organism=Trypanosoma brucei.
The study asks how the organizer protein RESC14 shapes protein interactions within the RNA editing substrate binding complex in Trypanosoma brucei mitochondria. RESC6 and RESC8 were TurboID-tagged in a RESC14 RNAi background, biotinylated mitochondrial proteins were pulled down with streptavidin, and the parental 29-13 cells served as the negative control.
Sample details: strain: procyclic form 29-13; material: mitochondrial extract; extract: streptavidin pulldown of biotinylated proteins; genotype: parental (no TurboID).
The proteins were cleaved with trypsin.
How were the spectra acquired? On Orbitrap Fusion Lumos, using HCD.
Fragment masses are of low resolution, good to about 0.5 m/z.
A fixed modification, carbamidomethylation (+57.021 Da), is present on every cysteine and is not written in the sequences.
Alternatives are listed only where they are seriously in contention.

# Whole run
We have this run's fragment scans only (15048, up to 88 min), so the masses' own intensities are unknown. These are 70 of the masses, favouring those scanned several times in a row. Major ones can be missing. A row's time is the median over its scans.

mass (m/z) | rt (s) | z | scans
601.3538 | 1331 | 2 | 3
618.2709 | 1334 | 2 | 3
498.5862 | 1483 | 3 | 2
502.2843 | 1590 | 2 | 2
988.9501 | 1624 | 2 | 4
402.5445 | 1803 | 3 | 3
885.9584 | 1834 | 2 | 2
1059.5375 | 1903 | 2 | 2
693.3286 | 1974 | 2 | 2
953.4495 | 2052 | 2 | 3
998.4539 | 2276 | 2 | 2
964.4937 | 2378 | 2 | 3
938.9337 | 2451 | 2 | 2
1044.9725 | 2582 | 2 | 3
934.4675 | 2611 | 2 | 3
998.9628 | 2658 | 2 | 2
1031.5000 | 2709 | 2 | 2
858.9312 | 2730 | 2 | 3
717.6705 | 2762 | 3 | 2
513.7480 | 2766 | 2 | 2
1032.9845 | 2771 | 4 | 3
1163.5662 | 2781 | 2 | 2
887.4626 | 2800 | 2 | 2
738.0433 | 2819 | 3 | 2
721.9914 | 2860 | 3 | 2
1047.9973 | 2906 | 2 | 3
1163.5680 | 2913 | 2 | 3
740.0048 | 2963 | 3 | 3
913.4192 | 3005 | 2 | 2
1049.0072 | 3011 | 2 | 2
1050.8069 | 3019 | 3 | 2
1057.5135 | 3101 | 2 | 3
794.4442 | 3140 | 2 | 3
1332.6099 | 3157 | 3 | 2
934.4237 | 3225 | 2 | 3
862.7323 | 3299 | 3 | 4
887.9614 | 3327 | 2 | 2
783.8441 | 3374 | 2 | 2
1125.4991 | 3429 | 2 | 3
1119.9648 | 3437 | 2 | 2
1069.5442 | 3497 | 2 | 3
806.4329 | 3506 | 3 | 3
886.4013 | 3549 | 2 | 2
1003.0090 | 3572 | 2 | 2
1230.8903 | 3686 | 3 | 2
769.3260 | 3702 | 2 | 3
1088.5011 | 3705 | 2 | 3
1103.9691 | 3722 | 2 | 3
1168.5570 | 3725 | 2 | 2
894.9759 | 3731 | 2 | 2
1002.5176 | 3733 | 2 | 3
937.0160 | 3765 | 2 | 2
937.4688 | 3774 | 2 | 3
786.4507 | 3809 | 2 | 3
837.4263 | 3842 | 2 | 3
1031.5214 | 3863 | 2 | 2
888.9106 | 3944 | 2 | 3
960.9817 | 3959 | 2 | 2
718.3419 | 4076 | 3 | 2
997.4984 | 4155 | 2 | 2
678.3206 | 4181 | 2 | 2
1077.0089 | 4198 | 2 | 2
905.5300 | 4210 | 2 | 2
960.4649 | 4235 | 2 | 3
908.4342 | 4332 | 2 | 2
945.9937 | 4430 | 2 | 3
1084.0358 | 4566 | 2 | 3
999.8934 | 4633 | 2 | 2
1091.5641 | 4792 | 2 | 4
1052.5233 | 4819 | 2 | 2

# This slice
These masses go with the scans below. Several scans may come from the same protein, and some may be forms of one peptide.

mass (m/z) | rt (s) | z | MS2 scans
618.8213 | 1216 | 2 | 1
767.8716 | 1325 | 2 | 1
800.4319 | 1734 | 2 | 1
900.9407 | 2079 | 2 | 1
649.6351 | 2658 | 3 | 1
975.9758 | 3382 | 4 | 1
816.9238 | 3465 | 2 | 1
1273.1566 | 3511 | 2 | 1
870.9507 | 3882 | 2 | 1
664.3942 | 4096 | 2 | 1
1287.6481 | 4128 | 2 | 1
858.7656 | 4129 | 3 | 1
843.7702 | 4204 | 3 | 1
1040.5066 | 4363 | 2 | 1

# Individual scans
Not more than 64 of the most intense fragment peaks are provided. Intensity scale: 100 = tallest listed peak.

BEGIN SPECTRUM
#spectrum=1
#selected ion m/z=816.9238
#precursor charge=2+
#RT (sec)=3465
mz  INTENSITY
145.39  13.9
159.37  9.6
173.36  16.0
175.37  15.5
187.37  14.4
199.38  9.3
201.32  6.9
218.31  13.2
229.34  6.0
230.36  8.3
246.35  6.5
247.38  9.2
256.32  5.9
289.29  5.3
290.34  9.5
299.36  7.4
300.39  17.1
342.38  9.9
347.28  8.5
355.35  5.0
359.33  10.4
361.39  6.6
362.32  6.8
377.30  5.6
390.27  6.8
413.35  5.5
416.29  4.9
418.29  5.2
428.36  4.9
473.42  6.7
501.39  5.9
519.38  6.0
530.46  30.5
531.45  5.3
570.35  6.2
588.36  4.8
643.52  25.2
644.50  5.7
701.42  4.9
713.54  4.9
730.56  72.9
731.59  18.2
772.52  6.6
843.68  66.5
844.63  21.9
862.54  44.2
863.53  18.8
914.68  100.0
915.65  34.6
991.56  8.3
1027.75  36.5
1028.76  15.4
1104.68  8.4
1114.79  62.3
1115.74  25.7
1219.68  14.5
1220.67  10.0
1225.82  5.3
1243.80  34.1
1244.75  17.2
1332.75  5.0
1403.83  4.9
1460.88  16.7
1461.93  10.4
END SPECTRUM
Interpretation: TAGCESLALSLGNLAR, firm, 99%
From: Gim5A protein (Tb09.211.2730, Q38DN1)
Peaks accounted for: 173.36 -> b2, 175.37 -> y1, 229.34 -> y2-NH3, 230.36 -> b3, 246.35 -> y2, 342.38 -> y3-NH3, 359.33 -> y3, 362.32 -> a4, 390.27 -> b4, 413.35 -> y8-H2O++, 473.42 -> y4, 501.39 -> b5-H2O, 519.38 -> b5, 530.46 -> y5, 531.45 -> y5 13C, 588.36 -> b6-H2O, 643.52 -> y6, 644.50 -> y6 13C, 701.42 -> b7-H2O, 713.54 -> y7-NH3, 730.56 -> y7, 731.59 -> y7 13C, 772.52 -> b8-H2O, 843.68 -> y8, 844.63 -> y8 13C, 914.68 -> y9, 915.65 -> y9 13C, 1027.75 -> y10, 1028.76 -> y10 13C, 1114.79 -> y11, 1115.74 -> y11 13C, 1225.82 -> y12-H2O, 1243.80 -> y12, 1244.75 -> y12 13C, 1403.83 -> y13, 1460.88 -> y14, 1461.93 -> y14 13C

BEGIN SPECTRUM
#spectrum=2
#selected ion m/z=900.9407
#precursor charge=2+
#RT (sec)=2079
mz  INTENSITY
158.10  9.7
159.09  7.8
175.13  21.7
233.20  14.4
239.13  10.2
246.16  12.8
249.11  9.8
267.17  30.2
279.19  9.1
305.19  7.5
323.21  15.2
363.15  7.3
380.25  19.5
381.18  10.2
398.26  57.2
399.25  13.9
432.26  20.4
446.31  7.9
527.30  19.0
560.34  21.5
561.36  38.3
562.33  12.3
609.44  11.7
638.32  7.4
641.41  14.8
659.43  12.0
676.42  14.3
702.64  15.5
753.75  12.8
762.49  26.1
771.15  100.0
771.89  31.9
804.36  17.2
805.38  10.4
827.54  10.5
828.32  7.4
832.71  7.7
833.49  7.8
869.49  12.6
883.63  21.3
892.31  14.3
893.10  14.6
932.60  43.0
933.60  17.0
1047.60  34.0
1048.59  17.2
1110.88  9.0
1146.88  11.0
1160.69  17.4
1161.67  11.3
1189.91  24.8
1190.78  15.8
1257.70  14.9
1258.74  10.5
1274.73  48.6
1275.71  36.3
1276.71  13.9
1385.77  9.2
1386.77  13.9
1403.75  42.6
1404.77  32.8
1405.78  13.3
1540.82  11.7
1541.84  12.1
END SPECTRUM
Interpretation: FIHENLDKQDEAWR, firm, 99%
From: 69 kDa paraflagellar rod protein (PFRA, P22225)
Peaks accounted for: 158.10 -> y1-NH3, 175.13 -> y1, 233.20 -> a2, 380.25 -> b3-H2O, 398.26 -> b3, 399.25 -> b3 13C, 432.26 -> y3, 527.30 -> b4, 561.36 -> y4, 562.33 -> y4 13C, 641.41 -> b5, 659.43 -> y5-NH3, 676.42 -> y5, 702.64 -> y11++, 771.15 -> y12++, 804.36 -> y6, 805.38 -> y6 13C, 827.54 -> y13++, 869.49 -> b7, 892.31 -> parent-H2O++, 932.60 -> y7, 933.60 -> y7 13C, 1047.60 -> y8, 1048.59 -> y8 13C, 1160.69 -> y9, 1161.67 -> y9 13C, 1257.70 -> y10-NH3, 1258.74 -> y10-NH3 13C, 1274.73 -> y10, 1275.71 -> y10 13C, 1385.77 -> y11-H2O, 1386.77 -> y11-NH3, 1403.75 -> y11, 1404.77 -> y11 13C, 1540.82 -> y12, 1541.84 -> y12 13C

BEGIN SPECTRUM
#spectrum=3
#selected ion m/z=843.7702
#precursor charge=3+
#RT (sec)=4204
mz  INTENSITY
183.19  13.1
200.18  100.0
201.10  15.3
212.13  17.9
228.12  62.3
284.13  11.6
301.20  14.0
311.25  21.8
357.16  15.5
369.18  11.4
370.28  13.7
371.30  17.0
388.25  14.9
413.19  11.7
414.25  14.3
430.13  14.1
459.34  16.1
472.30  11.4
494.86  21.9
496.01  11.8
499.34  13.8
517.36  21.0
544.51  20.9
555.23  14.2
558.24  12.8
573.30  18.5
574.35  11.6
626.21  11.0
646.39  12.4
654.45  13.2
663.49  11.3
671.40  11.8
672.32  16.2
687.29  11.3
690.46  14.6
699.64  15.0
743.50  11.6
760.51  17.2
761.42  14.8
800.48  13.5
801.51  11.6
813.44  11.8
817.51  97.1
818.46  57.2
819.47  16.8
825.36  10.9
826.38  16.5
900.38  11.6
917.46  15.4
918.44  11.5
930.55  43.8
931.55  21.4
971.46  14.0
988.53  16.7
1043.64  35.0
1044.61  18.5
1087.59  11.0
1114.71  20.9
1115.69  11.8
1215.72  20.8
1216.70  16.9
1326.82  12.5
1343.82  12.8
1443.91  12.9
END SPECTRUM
Interpretation: NIEDTMNVAVVQTALLGNEEQIK, firm, 99%
From: 69 kDa paraflagellar rod protein (PFRA, P22225)
Peaks accounted for: 200.18 -> a2, 228.12 -> b2, 357.16 -> b3, 370.28 -> y3-H2O, 371.30 -> y3-NH3, 388.25 -> y3, 472.30 -> b4, 499.34 -> y4-H2O, 517.36 -> y4, 555.23 -> b5-H2O, 573.30 -> b5, 646.39 -> y5, 672.32 -> y12++, 687.29 -> b6-NH3, 699.64 -> b13-H2O++, 760.51 -> y6, 817.51 -> y7, 917.46 -> b8, 918.44 -> b8 13C, 930.55 -> y8, 931.55 -> y8 13C, 971.46 -> b9-NH3, 988.53 -> b9, 1043.64 -> y9, 1044.61 -> y9 13C, 1087.59 -> b10, 1114.71 -> y10, 1115.69 -> y10 13C, 1215.72 -> y11, 1216.70 -> y11 13C, 1343.82 -> y12

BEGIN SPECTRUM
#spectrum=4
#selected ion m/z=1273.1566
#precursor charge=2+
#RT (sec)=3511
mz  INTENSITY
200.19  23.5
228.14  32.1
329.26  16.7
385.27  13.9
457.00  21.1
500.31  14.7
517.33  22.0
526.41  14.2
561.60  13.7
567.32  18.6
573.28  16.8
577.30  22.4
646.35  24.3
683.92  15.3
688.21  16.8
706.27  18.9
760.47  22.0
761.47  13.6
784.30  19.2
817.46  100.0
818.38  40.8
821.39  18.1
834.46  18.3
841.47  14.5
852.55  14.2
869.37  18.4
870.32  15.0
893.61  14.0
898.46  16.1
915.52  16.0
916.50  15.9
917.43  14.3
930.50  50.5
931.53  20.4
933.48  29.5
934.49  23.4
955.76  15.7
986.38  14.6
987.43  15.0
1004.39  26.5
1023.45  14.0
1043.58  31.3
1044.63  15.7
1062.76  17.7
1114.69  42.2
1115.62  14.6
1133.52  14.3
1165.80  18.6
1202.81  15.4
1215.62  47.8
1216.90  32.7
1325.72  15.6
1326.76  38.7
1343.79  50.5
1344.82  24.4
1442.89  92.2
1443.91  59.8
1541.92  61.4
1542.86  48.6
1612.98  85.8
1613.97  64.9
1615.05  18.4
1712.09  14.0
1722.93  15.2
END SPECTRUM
Relative to scan 3, the neutral mass is about 16.01 Da heavier. Recurring here: that scan's y5, y6, y7, y8, y9, y10, y11 and y12. Shifted by that mass: that scan's b8 to 933.48, b9 to 1004.39.
Interpretation: NIEDTM[Oxidation]NVAVVQTALLGNEEQIK, firm, 99%
From: 69 kDa paraflagellar rod protein (PFRA, P22225)
Peaks accounted for: 200.19 -> a2, 228.14 -> b2, 329.26 -> a3, 500.31 -> y4-NH3, 517.33 -> y4, 573.28 -> b5, 646.35 -> y5, 760.47 -> y6, 761.47 -> y6 13C, 817.46 -> y7, 818.38 -> y7 13C, 834.46 -> b7, 915.52 -> b8-H2O, 930.50 -> y8, 931.53 -> y8 13C, 933.48 -> b8, 986.38 -> b9-H2O, 987.43 -> b9-NH3, 1004.39 -> b9, 1043.58 -> y9, 1044.63 -> y9 13C, 1114.69 -> y10, 1115.62 -> y10 13C, 1215.62 -> y11, 1325.72 -> y12-H2O, 1326.76 -> y12-NH3, 1343.79 -> y12, 1344.82 -> y12 13C, 1442.89 -> y13, 1443.91 -> y13 13C, 1541.92 -> y14, 1542.86 -> y14 13C, 1612.98 -> y15, 1613.97 -> y15 13C, 1712.09 -> y16

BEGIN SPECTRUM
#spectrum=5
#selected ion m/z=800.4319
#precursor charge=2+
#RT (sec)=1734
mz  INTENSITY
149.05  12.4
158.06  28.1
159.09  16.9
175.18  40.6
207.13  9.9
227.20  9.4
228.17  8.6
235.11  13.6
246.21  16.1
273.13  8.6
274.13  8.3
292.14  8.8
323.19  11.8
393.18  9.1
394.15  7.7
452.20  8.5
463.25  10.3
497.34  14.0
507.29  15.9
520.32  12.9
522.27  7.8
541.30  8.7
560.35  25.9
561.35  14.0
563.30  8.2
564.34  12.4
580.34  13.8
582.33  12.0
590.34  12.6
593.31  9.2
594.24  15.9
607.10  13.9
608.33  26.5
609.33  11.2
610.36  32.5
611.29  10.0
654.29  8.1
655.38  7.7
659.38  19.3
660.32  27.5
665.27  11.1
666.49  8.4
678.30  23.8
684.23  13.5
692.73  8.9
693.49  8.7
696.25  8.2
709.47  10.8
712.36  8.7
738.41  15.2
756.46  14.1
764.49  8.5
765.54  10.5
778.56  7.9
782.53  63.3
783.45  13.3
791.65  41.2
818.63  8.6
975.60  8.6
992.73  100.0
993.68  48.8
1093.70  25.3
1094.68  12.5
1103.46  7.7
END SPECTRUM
Interpretation: SQGPHTPWVLGHKR, firm, 99%
From: 60S ribosomal protein L34, putative (Tb11.01.1480, Q383V6)
Peaks accounted for: 175.18 -> y1, 273.13 -> b3, 497.34 -> y4, 507.29 -> b5, 580.34 -> a6, 590.34 -> b6-H2O, 608.33 -> b6, 609.33 -> b6 13C, 610.36 -> y5, 611.29 -> y5 13C, 709.47 -> y6, 791.65 -> parent-H2O++, 975.60 -> y8-NH3, 992.73 -> y8, 993.68 -> y8 13C, 1093.70 -> y9, 1094.68 -> y9 13C, 1103.46 -> b10

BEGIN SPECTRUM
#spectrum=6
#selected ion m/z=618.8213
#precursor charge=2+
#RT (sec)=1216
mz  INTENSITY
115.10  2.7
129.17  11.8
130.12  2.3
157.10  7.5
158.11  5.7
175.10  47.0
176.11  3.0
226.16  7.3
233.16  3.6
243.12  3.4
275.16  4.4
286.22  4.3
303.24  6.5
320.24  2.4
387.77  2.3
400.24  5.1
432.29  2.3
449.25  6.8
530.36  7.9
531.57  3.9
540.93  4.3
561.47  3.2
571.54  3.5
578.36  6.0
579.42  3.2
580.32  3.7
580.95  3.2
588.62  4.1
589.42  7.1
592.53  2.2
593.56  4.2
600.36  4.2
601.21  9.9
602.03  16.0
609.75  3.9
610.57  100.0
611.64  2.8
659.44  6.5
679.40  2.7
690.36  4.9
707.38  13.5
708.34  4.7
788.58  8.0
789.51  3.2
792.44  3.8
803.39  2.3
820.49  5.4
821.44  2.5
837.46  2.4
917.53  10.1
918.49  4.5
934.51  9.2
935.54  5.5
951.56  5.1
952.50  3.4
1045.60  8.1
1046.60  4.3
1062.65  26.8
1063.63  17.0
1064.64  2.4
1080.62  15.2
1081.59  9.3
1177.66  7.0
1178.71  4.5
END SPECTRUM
Interpretation: RYEEEINKR, firm, 99%
Peaks accounted for: 129.17 -> a1, 157.10 -> y1-H2O, 175.10 -> y1, 286.22 -> y2-NH3, 320.24 -> b2, 400.24 -> y3-NH3, 432.29 -> b3-NH3, 449.25 -> b3, 530.36 -> y4, 540.93 -> y8++, 578.36 -> b4, 659.44 -> y5, 679.40 -> a5, 690.36 -> b5-NH3, 707.38 -> b5, 708.34 -> b5 13C, 788.58 -> y6, 789.51 -> y6 13C, 792.44 -> a6, 803.39 -> b6-NH3, 820.49 -> b6, 821.44 -> b6 13C, 917.53 -> y7, 918.49 -> y7 13C, 934.51 -> b7, 935.54 -> b7 13C, 1045.60 -> b8-NH3, 1046.60 -> b8-NH3 13C, 1062.65 -> b8, 1063.63 -> b8 13C, 1080.62 -> y8, 1081.59 -> y8 13C

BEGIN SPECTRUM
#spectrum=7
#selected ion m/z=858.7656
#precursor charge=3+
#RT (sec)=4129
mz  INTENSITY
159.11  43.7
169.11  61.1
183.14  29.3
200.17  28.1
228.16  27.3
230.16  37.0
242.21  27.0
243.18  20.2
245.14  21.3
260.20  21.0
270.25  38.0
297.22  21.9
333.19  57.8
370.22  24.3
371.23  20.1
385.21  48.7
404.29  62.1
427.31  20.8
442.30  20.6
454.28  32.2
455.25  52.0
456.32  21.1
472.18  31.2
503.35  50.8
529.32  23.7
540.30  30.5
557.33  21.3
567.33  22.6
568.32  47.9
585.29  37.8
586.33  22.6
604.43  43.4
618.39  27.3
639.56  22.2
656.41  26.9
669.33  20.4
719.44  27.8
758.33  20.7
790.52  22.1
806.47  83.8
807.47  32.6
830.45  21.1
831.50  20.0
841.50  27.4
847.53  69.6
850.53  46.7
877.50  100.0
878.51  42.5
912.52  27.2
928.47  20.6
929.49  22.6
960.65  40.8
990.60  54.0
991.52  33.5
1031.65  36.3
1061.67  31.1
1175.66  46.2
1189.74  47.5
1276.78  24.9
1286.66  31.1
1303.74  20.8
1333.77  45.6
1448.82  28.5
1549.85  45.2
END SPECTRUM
Interpretation: QVEDIMNVTQIQNALASTDDQIK, firm, 99%
From: 73 kDa paraflagellar rod protein (PFRC, Q26789)
Peaks accounted for: 200.17 -> a2, 228.16 -> b2, 242.21 -> y2-H2O, 260.20 -> y2, 370.22 -> y3-H2O, 454.28 -> b4-H2O, 455.25 -> b4-NH3, 456.32 -> b4-NH3 13C, 472.18 -> b4, 503.35 -> y4, 557.33 -> a5, 567.33 -> b5-H2O, 568.32 -> b5-NH3, 585.29 -> b5, 618.39 -> y5, 719.44 -> y6, 806.47 -> y7, 807.47 -> y7 13C, 830.45 -> b7, 877.50 -> y8, 878.51 -> y8 13C, 912.52 -> b8-NH3, 928.47 -> b17++, 929.49 -> b8, 990.60 -> y9, 991.52 -> y9 13C, 1061.67 -> y10, 1175.66 -> y11, 1303.74 -> y12

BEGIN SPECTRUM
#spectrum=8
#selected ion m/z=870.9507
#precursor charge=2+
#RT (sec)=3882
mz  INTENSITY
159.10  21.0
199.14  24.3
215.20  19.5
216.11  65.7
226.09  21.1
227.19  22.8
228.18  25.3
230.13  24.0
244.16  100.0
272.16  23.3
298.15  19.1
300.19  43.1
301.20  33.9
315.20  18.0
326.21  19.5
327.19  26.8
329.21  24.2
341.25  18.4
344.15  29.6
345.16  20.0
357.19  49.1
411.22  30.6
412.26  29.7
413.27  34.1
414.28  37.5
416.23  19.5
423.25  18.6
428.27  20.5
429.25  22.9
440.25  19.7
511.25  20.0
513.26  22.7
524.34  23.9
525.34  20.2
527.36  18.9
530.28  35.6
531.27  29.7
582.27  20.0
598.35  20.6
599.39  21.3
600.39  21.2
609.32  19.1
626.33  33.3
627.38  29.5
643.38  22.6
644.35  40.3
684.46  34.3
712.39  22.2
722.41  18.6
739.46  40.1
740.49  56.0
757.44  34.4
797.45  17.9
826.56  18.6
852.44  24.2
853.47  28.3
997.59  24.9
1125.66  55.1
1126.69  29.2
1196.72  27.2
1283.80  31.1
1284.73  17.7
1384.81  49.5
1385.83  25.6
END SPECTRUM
Interpretation: NEITSAGASLLCTYIK, firm, 99%
From: Paraflagellar rod component (Tb10.6k15.0810, Q38A18)
Peaks accounted for: 216.11 -> a2, 226.09 -> b2-H2O, 227.19 -> b2-NH3, 244.16 -> b2, 329.21 -> a3, 357.19 -> b3, 423.25 -> y3, 440.25 -> b4-H2O, 524.34 -> y4, 527.36 -> b5-H2O, 598.35 -> b6-H2O, 684.46 -> y5, 797.45 -> y6, 997.59 -> y8, 1125.66 -> y10, 1126.69 -> y10 13C, 1196.72 -> y11, 1283.80 -> y12, 1284.73 -> y12 13C, 1384.81 -> y13, 1385.83 -> y13 13C

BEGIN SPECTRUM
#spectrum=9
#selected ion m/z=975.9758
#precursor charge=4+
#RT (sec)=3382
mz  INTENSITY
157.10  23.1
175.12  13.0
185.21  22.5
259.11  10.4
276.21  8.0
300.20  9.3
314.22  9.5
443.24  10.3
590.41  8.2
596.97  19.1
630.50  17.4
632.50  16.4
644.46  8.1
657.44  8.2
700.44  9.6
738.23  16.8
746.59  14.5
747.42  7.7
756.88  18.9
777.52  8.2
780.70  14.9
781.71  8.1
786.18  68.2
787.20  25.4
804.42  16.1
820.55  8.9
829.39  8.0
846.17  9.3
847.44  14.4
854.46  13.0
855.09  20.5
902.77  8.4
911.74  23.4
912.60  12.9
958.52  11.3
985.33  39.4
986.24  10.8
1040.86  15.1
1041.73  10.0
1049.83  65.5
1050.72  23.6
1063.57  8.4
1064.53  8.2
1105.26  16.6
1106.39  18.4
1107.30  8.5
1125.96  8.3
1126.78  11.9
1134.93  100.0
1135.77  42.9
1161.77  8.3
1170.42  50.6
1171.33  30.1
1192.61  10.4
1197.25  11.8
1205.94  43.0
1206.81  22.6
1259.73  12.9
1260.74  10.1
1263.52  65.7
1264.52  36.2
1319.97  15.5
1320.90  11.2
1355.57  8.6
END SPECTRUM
Interpretation: ALEEFKESEEALDAAGIEFNHPVDENNEEVLTRR, firm, 99%
From: a variant or close relative of 73 kDa paraflagellar rod protein (PFRC, Q26789)
Peaks accounted for: 157.10 -> a2 or y1-H2O, 175.12 -> y1, 185.21 -> b2, 314.22 -> b3, 443.24 -> b4, 590.41 -> b5, 596.97 -> b10++, 630.50 -> y10++, 632.50 -> b11++, 644.46 -> y5, 700.44 -> b6-H2O or y17+++, 746.59 -> b13++, 756.88 -> y19+++, 780.70 -> y20+++, 786.18 -> y13++, 829.39 -> b7-H2O, 846.17 -> b16++, 847.44 -> b7, 854.46 -> y14++, 902.77 -> b17++ or y7, 911.74 -> y15++, 985.33 -> y16++, 1049.83 -> y17++, 1063.57 -> b9, 1106.39 -> y18++, 1134.93 -> y19++, 1170.42 -> y20++, 1192.61 -> b10, 1205.94 -> y21++, 1259.73 -> y10, 1260.74 -> y10 13C, 1263.52 -> b11 or y22++, 1319.97 -> y23++, 1355.57 -> y24++

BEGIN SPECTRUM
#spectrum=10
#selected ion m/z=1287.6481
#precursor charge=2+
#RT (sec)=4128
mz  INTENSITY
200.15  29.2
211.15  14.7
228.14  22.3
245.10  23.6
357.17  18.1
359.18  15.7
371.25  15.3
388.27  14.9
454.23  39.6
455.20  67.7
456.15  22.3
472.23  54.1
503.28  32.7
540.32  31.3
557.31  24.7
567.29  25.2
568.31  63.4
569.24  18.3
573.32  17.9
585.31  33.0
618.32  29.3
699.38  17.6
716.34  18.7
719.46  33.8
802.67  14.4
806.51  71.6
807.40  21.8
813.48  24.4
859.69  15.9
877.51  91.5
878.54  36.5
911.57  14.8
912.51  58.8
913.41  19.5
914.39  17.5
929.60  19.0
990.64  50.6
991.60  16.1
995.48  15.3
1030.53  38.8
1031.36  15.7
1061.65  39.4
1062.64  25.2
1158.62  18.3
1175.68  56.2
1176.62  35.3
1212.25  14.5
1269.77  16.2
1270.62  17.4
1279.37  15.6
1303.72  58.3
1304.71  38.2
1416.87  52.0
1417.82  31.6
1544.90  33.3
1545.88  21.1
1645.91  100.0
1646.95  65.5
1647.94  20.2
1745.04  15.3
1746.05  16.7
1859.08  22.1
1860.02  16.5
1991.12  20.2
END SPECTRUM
The same neutral mass as scan 7, at another charge and at about the same time. The peaks in common include scan 7's y5, y6, y7, y8, y9, y10, y11 and y12.
Interpretation: QVEDIMNVTQIQNALASTDDQIK, firm, 99%
From: 73 kDa paraflagellar rod protein (PFRC, Q26789)
Peaks accounted for: 200.15 -> a2, 211.15 -> b2-NH3, 228.14 -> b2, 357.17 -> b3, 371.25 -> y3-NH3, 388.27 -> y3, 454.23 -> b4-H2O, 455.20 -> b4-NH3, 456.15 -> b4-NH3 13C, 472.23 -> b4, 503.28 -> y4, 557.31 -> a5, 567.29 -> b5-H2O, 568.31 -> b5-NH3, 569.24 -> b5-NH3 13C, 585.31 -> b5, 618.32 -> y5, 699.38 -> b6-NH3, 716.34 -> b6, 719.46 -> y6, 806.51 -> y7, 807.40 -> y7 13C, 813.48 -> b7-NH3, 877.51 -> y8, 878.54 -> y8 13C, 911.57 -> b8-H2O, 912.51 -> b8-NH3, 913.41 -> b8-NH3 13C, 929.60 -> b8, 990.64 -> y9, 991.60 -> y9 13C, 995.48 -> y18++, 1030.53 -> b9, 1031.36 -> b9 13C, 1061.65 -> y10, 1062.64 -> y10 13C, 1158.62 -> b10, 1175.68 -> y11, 1176.62 -> y11 13C, 1303.72 -> y12, 1304.71 -> y12 13C, 1416.87 -> y13, 1417.82 -> y13 13C, 1544.90 -> y14, 1545.88 -> y14 13C, 1645.91 -> y15, 1646.95 -> y15 13C, 1745.04 -> y16, 1746.05 -> y16 13C, 1859.08 -> y17, 1860.02 -> y17 13C

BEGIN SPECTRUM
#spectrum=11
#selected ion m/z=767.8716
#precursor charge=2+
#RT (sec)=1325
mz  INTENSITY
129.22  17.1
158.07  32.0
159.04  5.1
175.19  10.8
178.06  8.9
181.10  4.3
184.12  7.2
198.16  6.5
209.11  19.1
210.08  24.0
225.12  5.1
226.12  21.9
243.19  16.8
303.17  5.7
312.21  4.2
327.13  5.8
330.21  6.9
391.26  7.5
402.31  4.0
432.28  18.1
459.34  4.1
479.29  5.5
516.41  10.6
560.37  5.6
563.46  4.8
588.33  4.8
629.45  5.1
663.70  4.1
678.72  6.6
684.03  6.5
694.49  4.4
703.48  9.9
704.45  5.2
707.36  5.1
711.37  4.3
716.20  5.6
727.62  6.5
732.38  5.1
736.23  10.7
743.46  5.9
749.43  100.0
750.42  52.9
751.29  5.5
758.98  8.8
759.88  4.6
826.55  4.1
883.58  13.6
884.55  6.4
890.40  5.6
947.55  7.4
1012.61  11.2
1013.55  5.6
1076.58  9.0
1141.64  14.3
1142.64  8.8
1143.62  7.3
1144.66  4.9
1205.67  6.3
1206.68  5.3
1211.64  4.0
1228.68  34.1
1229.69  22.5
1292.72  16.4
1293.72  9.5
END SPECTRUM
Interpretation: NKSEEGM[Oxidation]NINVQR, firm, 99%
From: 60S ribosomal protein L13 (Tb03.3K10.380, Q57V55)
Peaks accounted for: 158.07 -> y1-NH3, 175.19 -> y1, 225.12 -> b2-H2O, 226.12 -> b2-NH3, 243.19 -> b2, 303.17 -> y2, 312.21 -> b3-H2O, 330.21 -> b3, 402.31 -> y3, 459.34 -> b4, 516.41 -> y4, 560.37 -> a5, 588.33 -> b5, 629.45 -> y5, 743.46 -> y6, 758.98 -> parent-H2O++, 947.55 -> y8, 1076.58 -> y9, 1205.67 -> y10, 1206.68 -> y10 13C, 1292.72 -> y11, 1293.72 -> y11 13C

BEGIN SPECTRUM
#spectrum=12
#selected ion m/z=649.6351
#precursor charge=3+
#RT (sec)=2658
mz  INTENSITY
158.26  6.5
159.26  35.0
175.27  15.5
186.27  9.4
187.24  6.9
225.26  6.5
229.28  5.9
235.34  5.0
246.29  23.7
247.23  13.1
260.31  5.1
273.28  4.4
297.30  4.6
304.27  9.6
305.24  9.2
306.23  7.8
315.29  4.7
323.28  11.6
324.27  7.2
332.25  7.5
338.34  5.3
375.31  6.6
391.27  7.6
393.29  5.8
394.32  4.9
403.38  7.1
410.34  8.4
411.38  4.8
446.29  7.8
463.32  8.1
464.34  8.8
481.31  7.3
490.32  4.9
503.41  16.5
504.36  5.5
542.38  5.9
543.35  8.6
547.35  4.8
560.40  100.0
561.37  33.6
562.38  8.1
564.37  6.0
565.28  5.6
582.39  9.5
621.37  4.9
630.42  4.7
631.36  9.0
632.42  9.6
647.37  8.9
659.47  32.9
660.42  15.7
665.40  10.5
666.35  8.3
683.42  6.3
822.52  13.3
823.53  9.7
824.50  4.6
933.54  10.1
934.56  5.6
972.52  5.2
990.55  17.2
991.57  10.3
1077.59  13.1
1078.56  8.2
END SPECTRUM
Interpretation: none found

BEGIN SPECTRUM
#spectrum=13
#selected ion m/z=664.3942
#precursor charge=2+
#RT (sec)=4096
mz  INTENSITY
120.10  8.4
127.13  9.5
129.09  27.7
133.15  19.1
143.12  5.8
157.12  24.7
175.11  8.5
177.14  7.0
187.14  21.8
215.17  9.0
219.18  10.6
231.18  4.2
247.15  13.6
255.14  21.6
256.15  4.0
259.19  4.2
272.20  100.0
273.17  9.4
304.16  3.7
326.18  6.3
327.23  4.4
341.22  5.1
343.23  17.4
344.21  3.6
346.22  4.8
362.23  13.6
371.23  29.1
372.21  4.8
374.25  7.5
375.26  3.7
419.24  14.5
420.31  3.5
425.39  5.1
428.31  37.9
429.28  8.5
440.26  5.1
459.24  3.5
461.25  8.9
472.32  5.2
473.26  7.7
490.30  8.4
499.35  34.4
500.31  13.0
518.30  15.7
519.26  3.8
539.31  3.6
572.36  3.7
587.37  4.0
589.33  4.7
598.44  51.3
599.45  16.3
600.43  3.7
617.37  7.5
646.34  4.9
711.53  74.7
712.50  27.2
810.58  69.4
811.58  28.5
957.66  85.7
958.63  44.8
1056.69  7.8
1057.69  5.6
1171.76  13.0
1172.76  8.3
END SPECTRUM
Interpretation: GVDVFVIVAGVPR, firm, 99%
From: malate dehydrogenase (Tb10.61.0980, Q387X2)
Peaks accounted for: 120.10 -> Imm-F, 129.09 -> a2, 157.12 -> b2, 175.11 -> y1, 255.14 -> y2-NH3 or b3-NH3, 272.20 -> y2 or b3, 343.23 -> a4, 371.23 -> b4 or y3, 428.31 -> y4, 429.28 -> y4 13C, 490.30 -> a5, 499.35 -> y5, 518.30 -> b5, 519.26 -> b5 13C, 589.33 -> a6, 598.44 -> y6, 599.45 -> y6 13C, 617.37 -> b6, 711.53 -> y7, 712.50 -> y7 13C, 810.58 -> y8, 811.58 -> y8 13C, 957.66 -> y9, 958.63 -> y9 13C, 1171.76 -> y11, 1172.76 -> y11 13C

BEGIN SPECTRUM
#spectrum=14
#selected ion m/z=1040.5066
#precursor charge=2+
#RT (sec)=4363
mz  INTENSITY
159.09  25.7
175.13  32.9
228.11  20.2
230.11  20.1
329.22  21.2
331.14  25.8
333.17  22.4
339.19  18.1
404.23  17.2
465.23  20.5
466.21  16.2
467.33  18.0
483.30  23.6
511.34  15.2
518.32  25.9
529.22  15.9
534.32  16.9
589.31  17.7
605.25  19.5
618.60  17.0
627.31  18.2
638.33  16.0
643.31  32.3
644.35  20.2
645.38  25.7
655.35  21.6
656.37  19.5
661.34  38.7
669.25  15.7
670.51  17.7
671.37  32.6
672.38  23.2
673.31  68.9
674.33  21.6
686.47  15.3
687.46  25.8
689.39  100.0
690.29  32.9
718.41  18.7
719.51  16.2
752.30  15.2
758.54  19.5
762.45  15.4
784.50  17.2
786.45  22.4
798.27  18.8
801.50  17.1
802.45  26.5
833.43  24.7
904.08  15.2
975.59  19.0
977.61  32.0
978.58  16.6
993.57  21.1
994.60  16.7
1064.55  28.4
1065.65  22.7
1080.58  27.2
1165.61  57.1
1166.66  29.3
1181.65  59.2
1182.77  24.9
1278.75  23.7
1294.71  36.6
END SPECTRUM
Interpretation: unidentified

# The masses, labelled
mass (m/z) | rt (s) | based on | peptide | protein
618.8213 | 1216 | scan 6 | RYEEEINKR | -
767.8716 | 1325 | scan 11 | NKSEEGM[Oxidation]NINVQR | Tb03.3K10.380
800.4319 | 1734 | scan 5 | SQGPHTPWVLGHKR | 60S ribosomal protein L34, putative (Q383V6)
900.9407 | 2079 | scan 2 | FIHENLDKQDEAWR | PFRA
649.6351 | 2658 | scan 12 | unlabelled | -
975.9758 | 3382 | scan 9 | ALEEFKESEEALDAAGIEFNHPVDENNEEVLTRR | a variant or close relative of PFRC
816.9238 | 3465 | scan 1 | TAGCESLALSLGNLAR | Gim5A protein (Q38DN1)
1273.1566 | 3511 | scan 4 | NIEDTM[Oxidation]NVAVVQTALLGNEEQIK | PFRA
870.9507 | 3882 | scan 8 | NEITSAGASLLCTYIK | Paraflagellar rod component (Q38A18)
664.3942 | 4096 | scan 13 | GVDVFVIVAGVPR | malate dehydrogenase (Q387X2)
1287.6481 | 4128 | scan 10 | QVEDIMNVTQIQNALASTDDQIK | PFRC
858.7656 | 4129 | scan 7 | QVEDIMNVTQIQNALASTDDQIK | PFRC
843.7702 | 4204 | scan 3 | NIEDTMNVAVVQTALLGNEEQIK | PFRA
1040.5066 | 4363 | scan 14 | unlabelled | -

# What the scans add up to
- Scans 2, 3 and 4: 2 peptides of 69 kDa paraflagellar rod protein (PFRA, P22225). These scans cover residues 184-206 and 329-342 of its 600 residues.
- Scans 7, 9 and 10: 2 peptides of 73 kDa paraflagellar rod protein (PFRC, Q26789) or of its close relatives.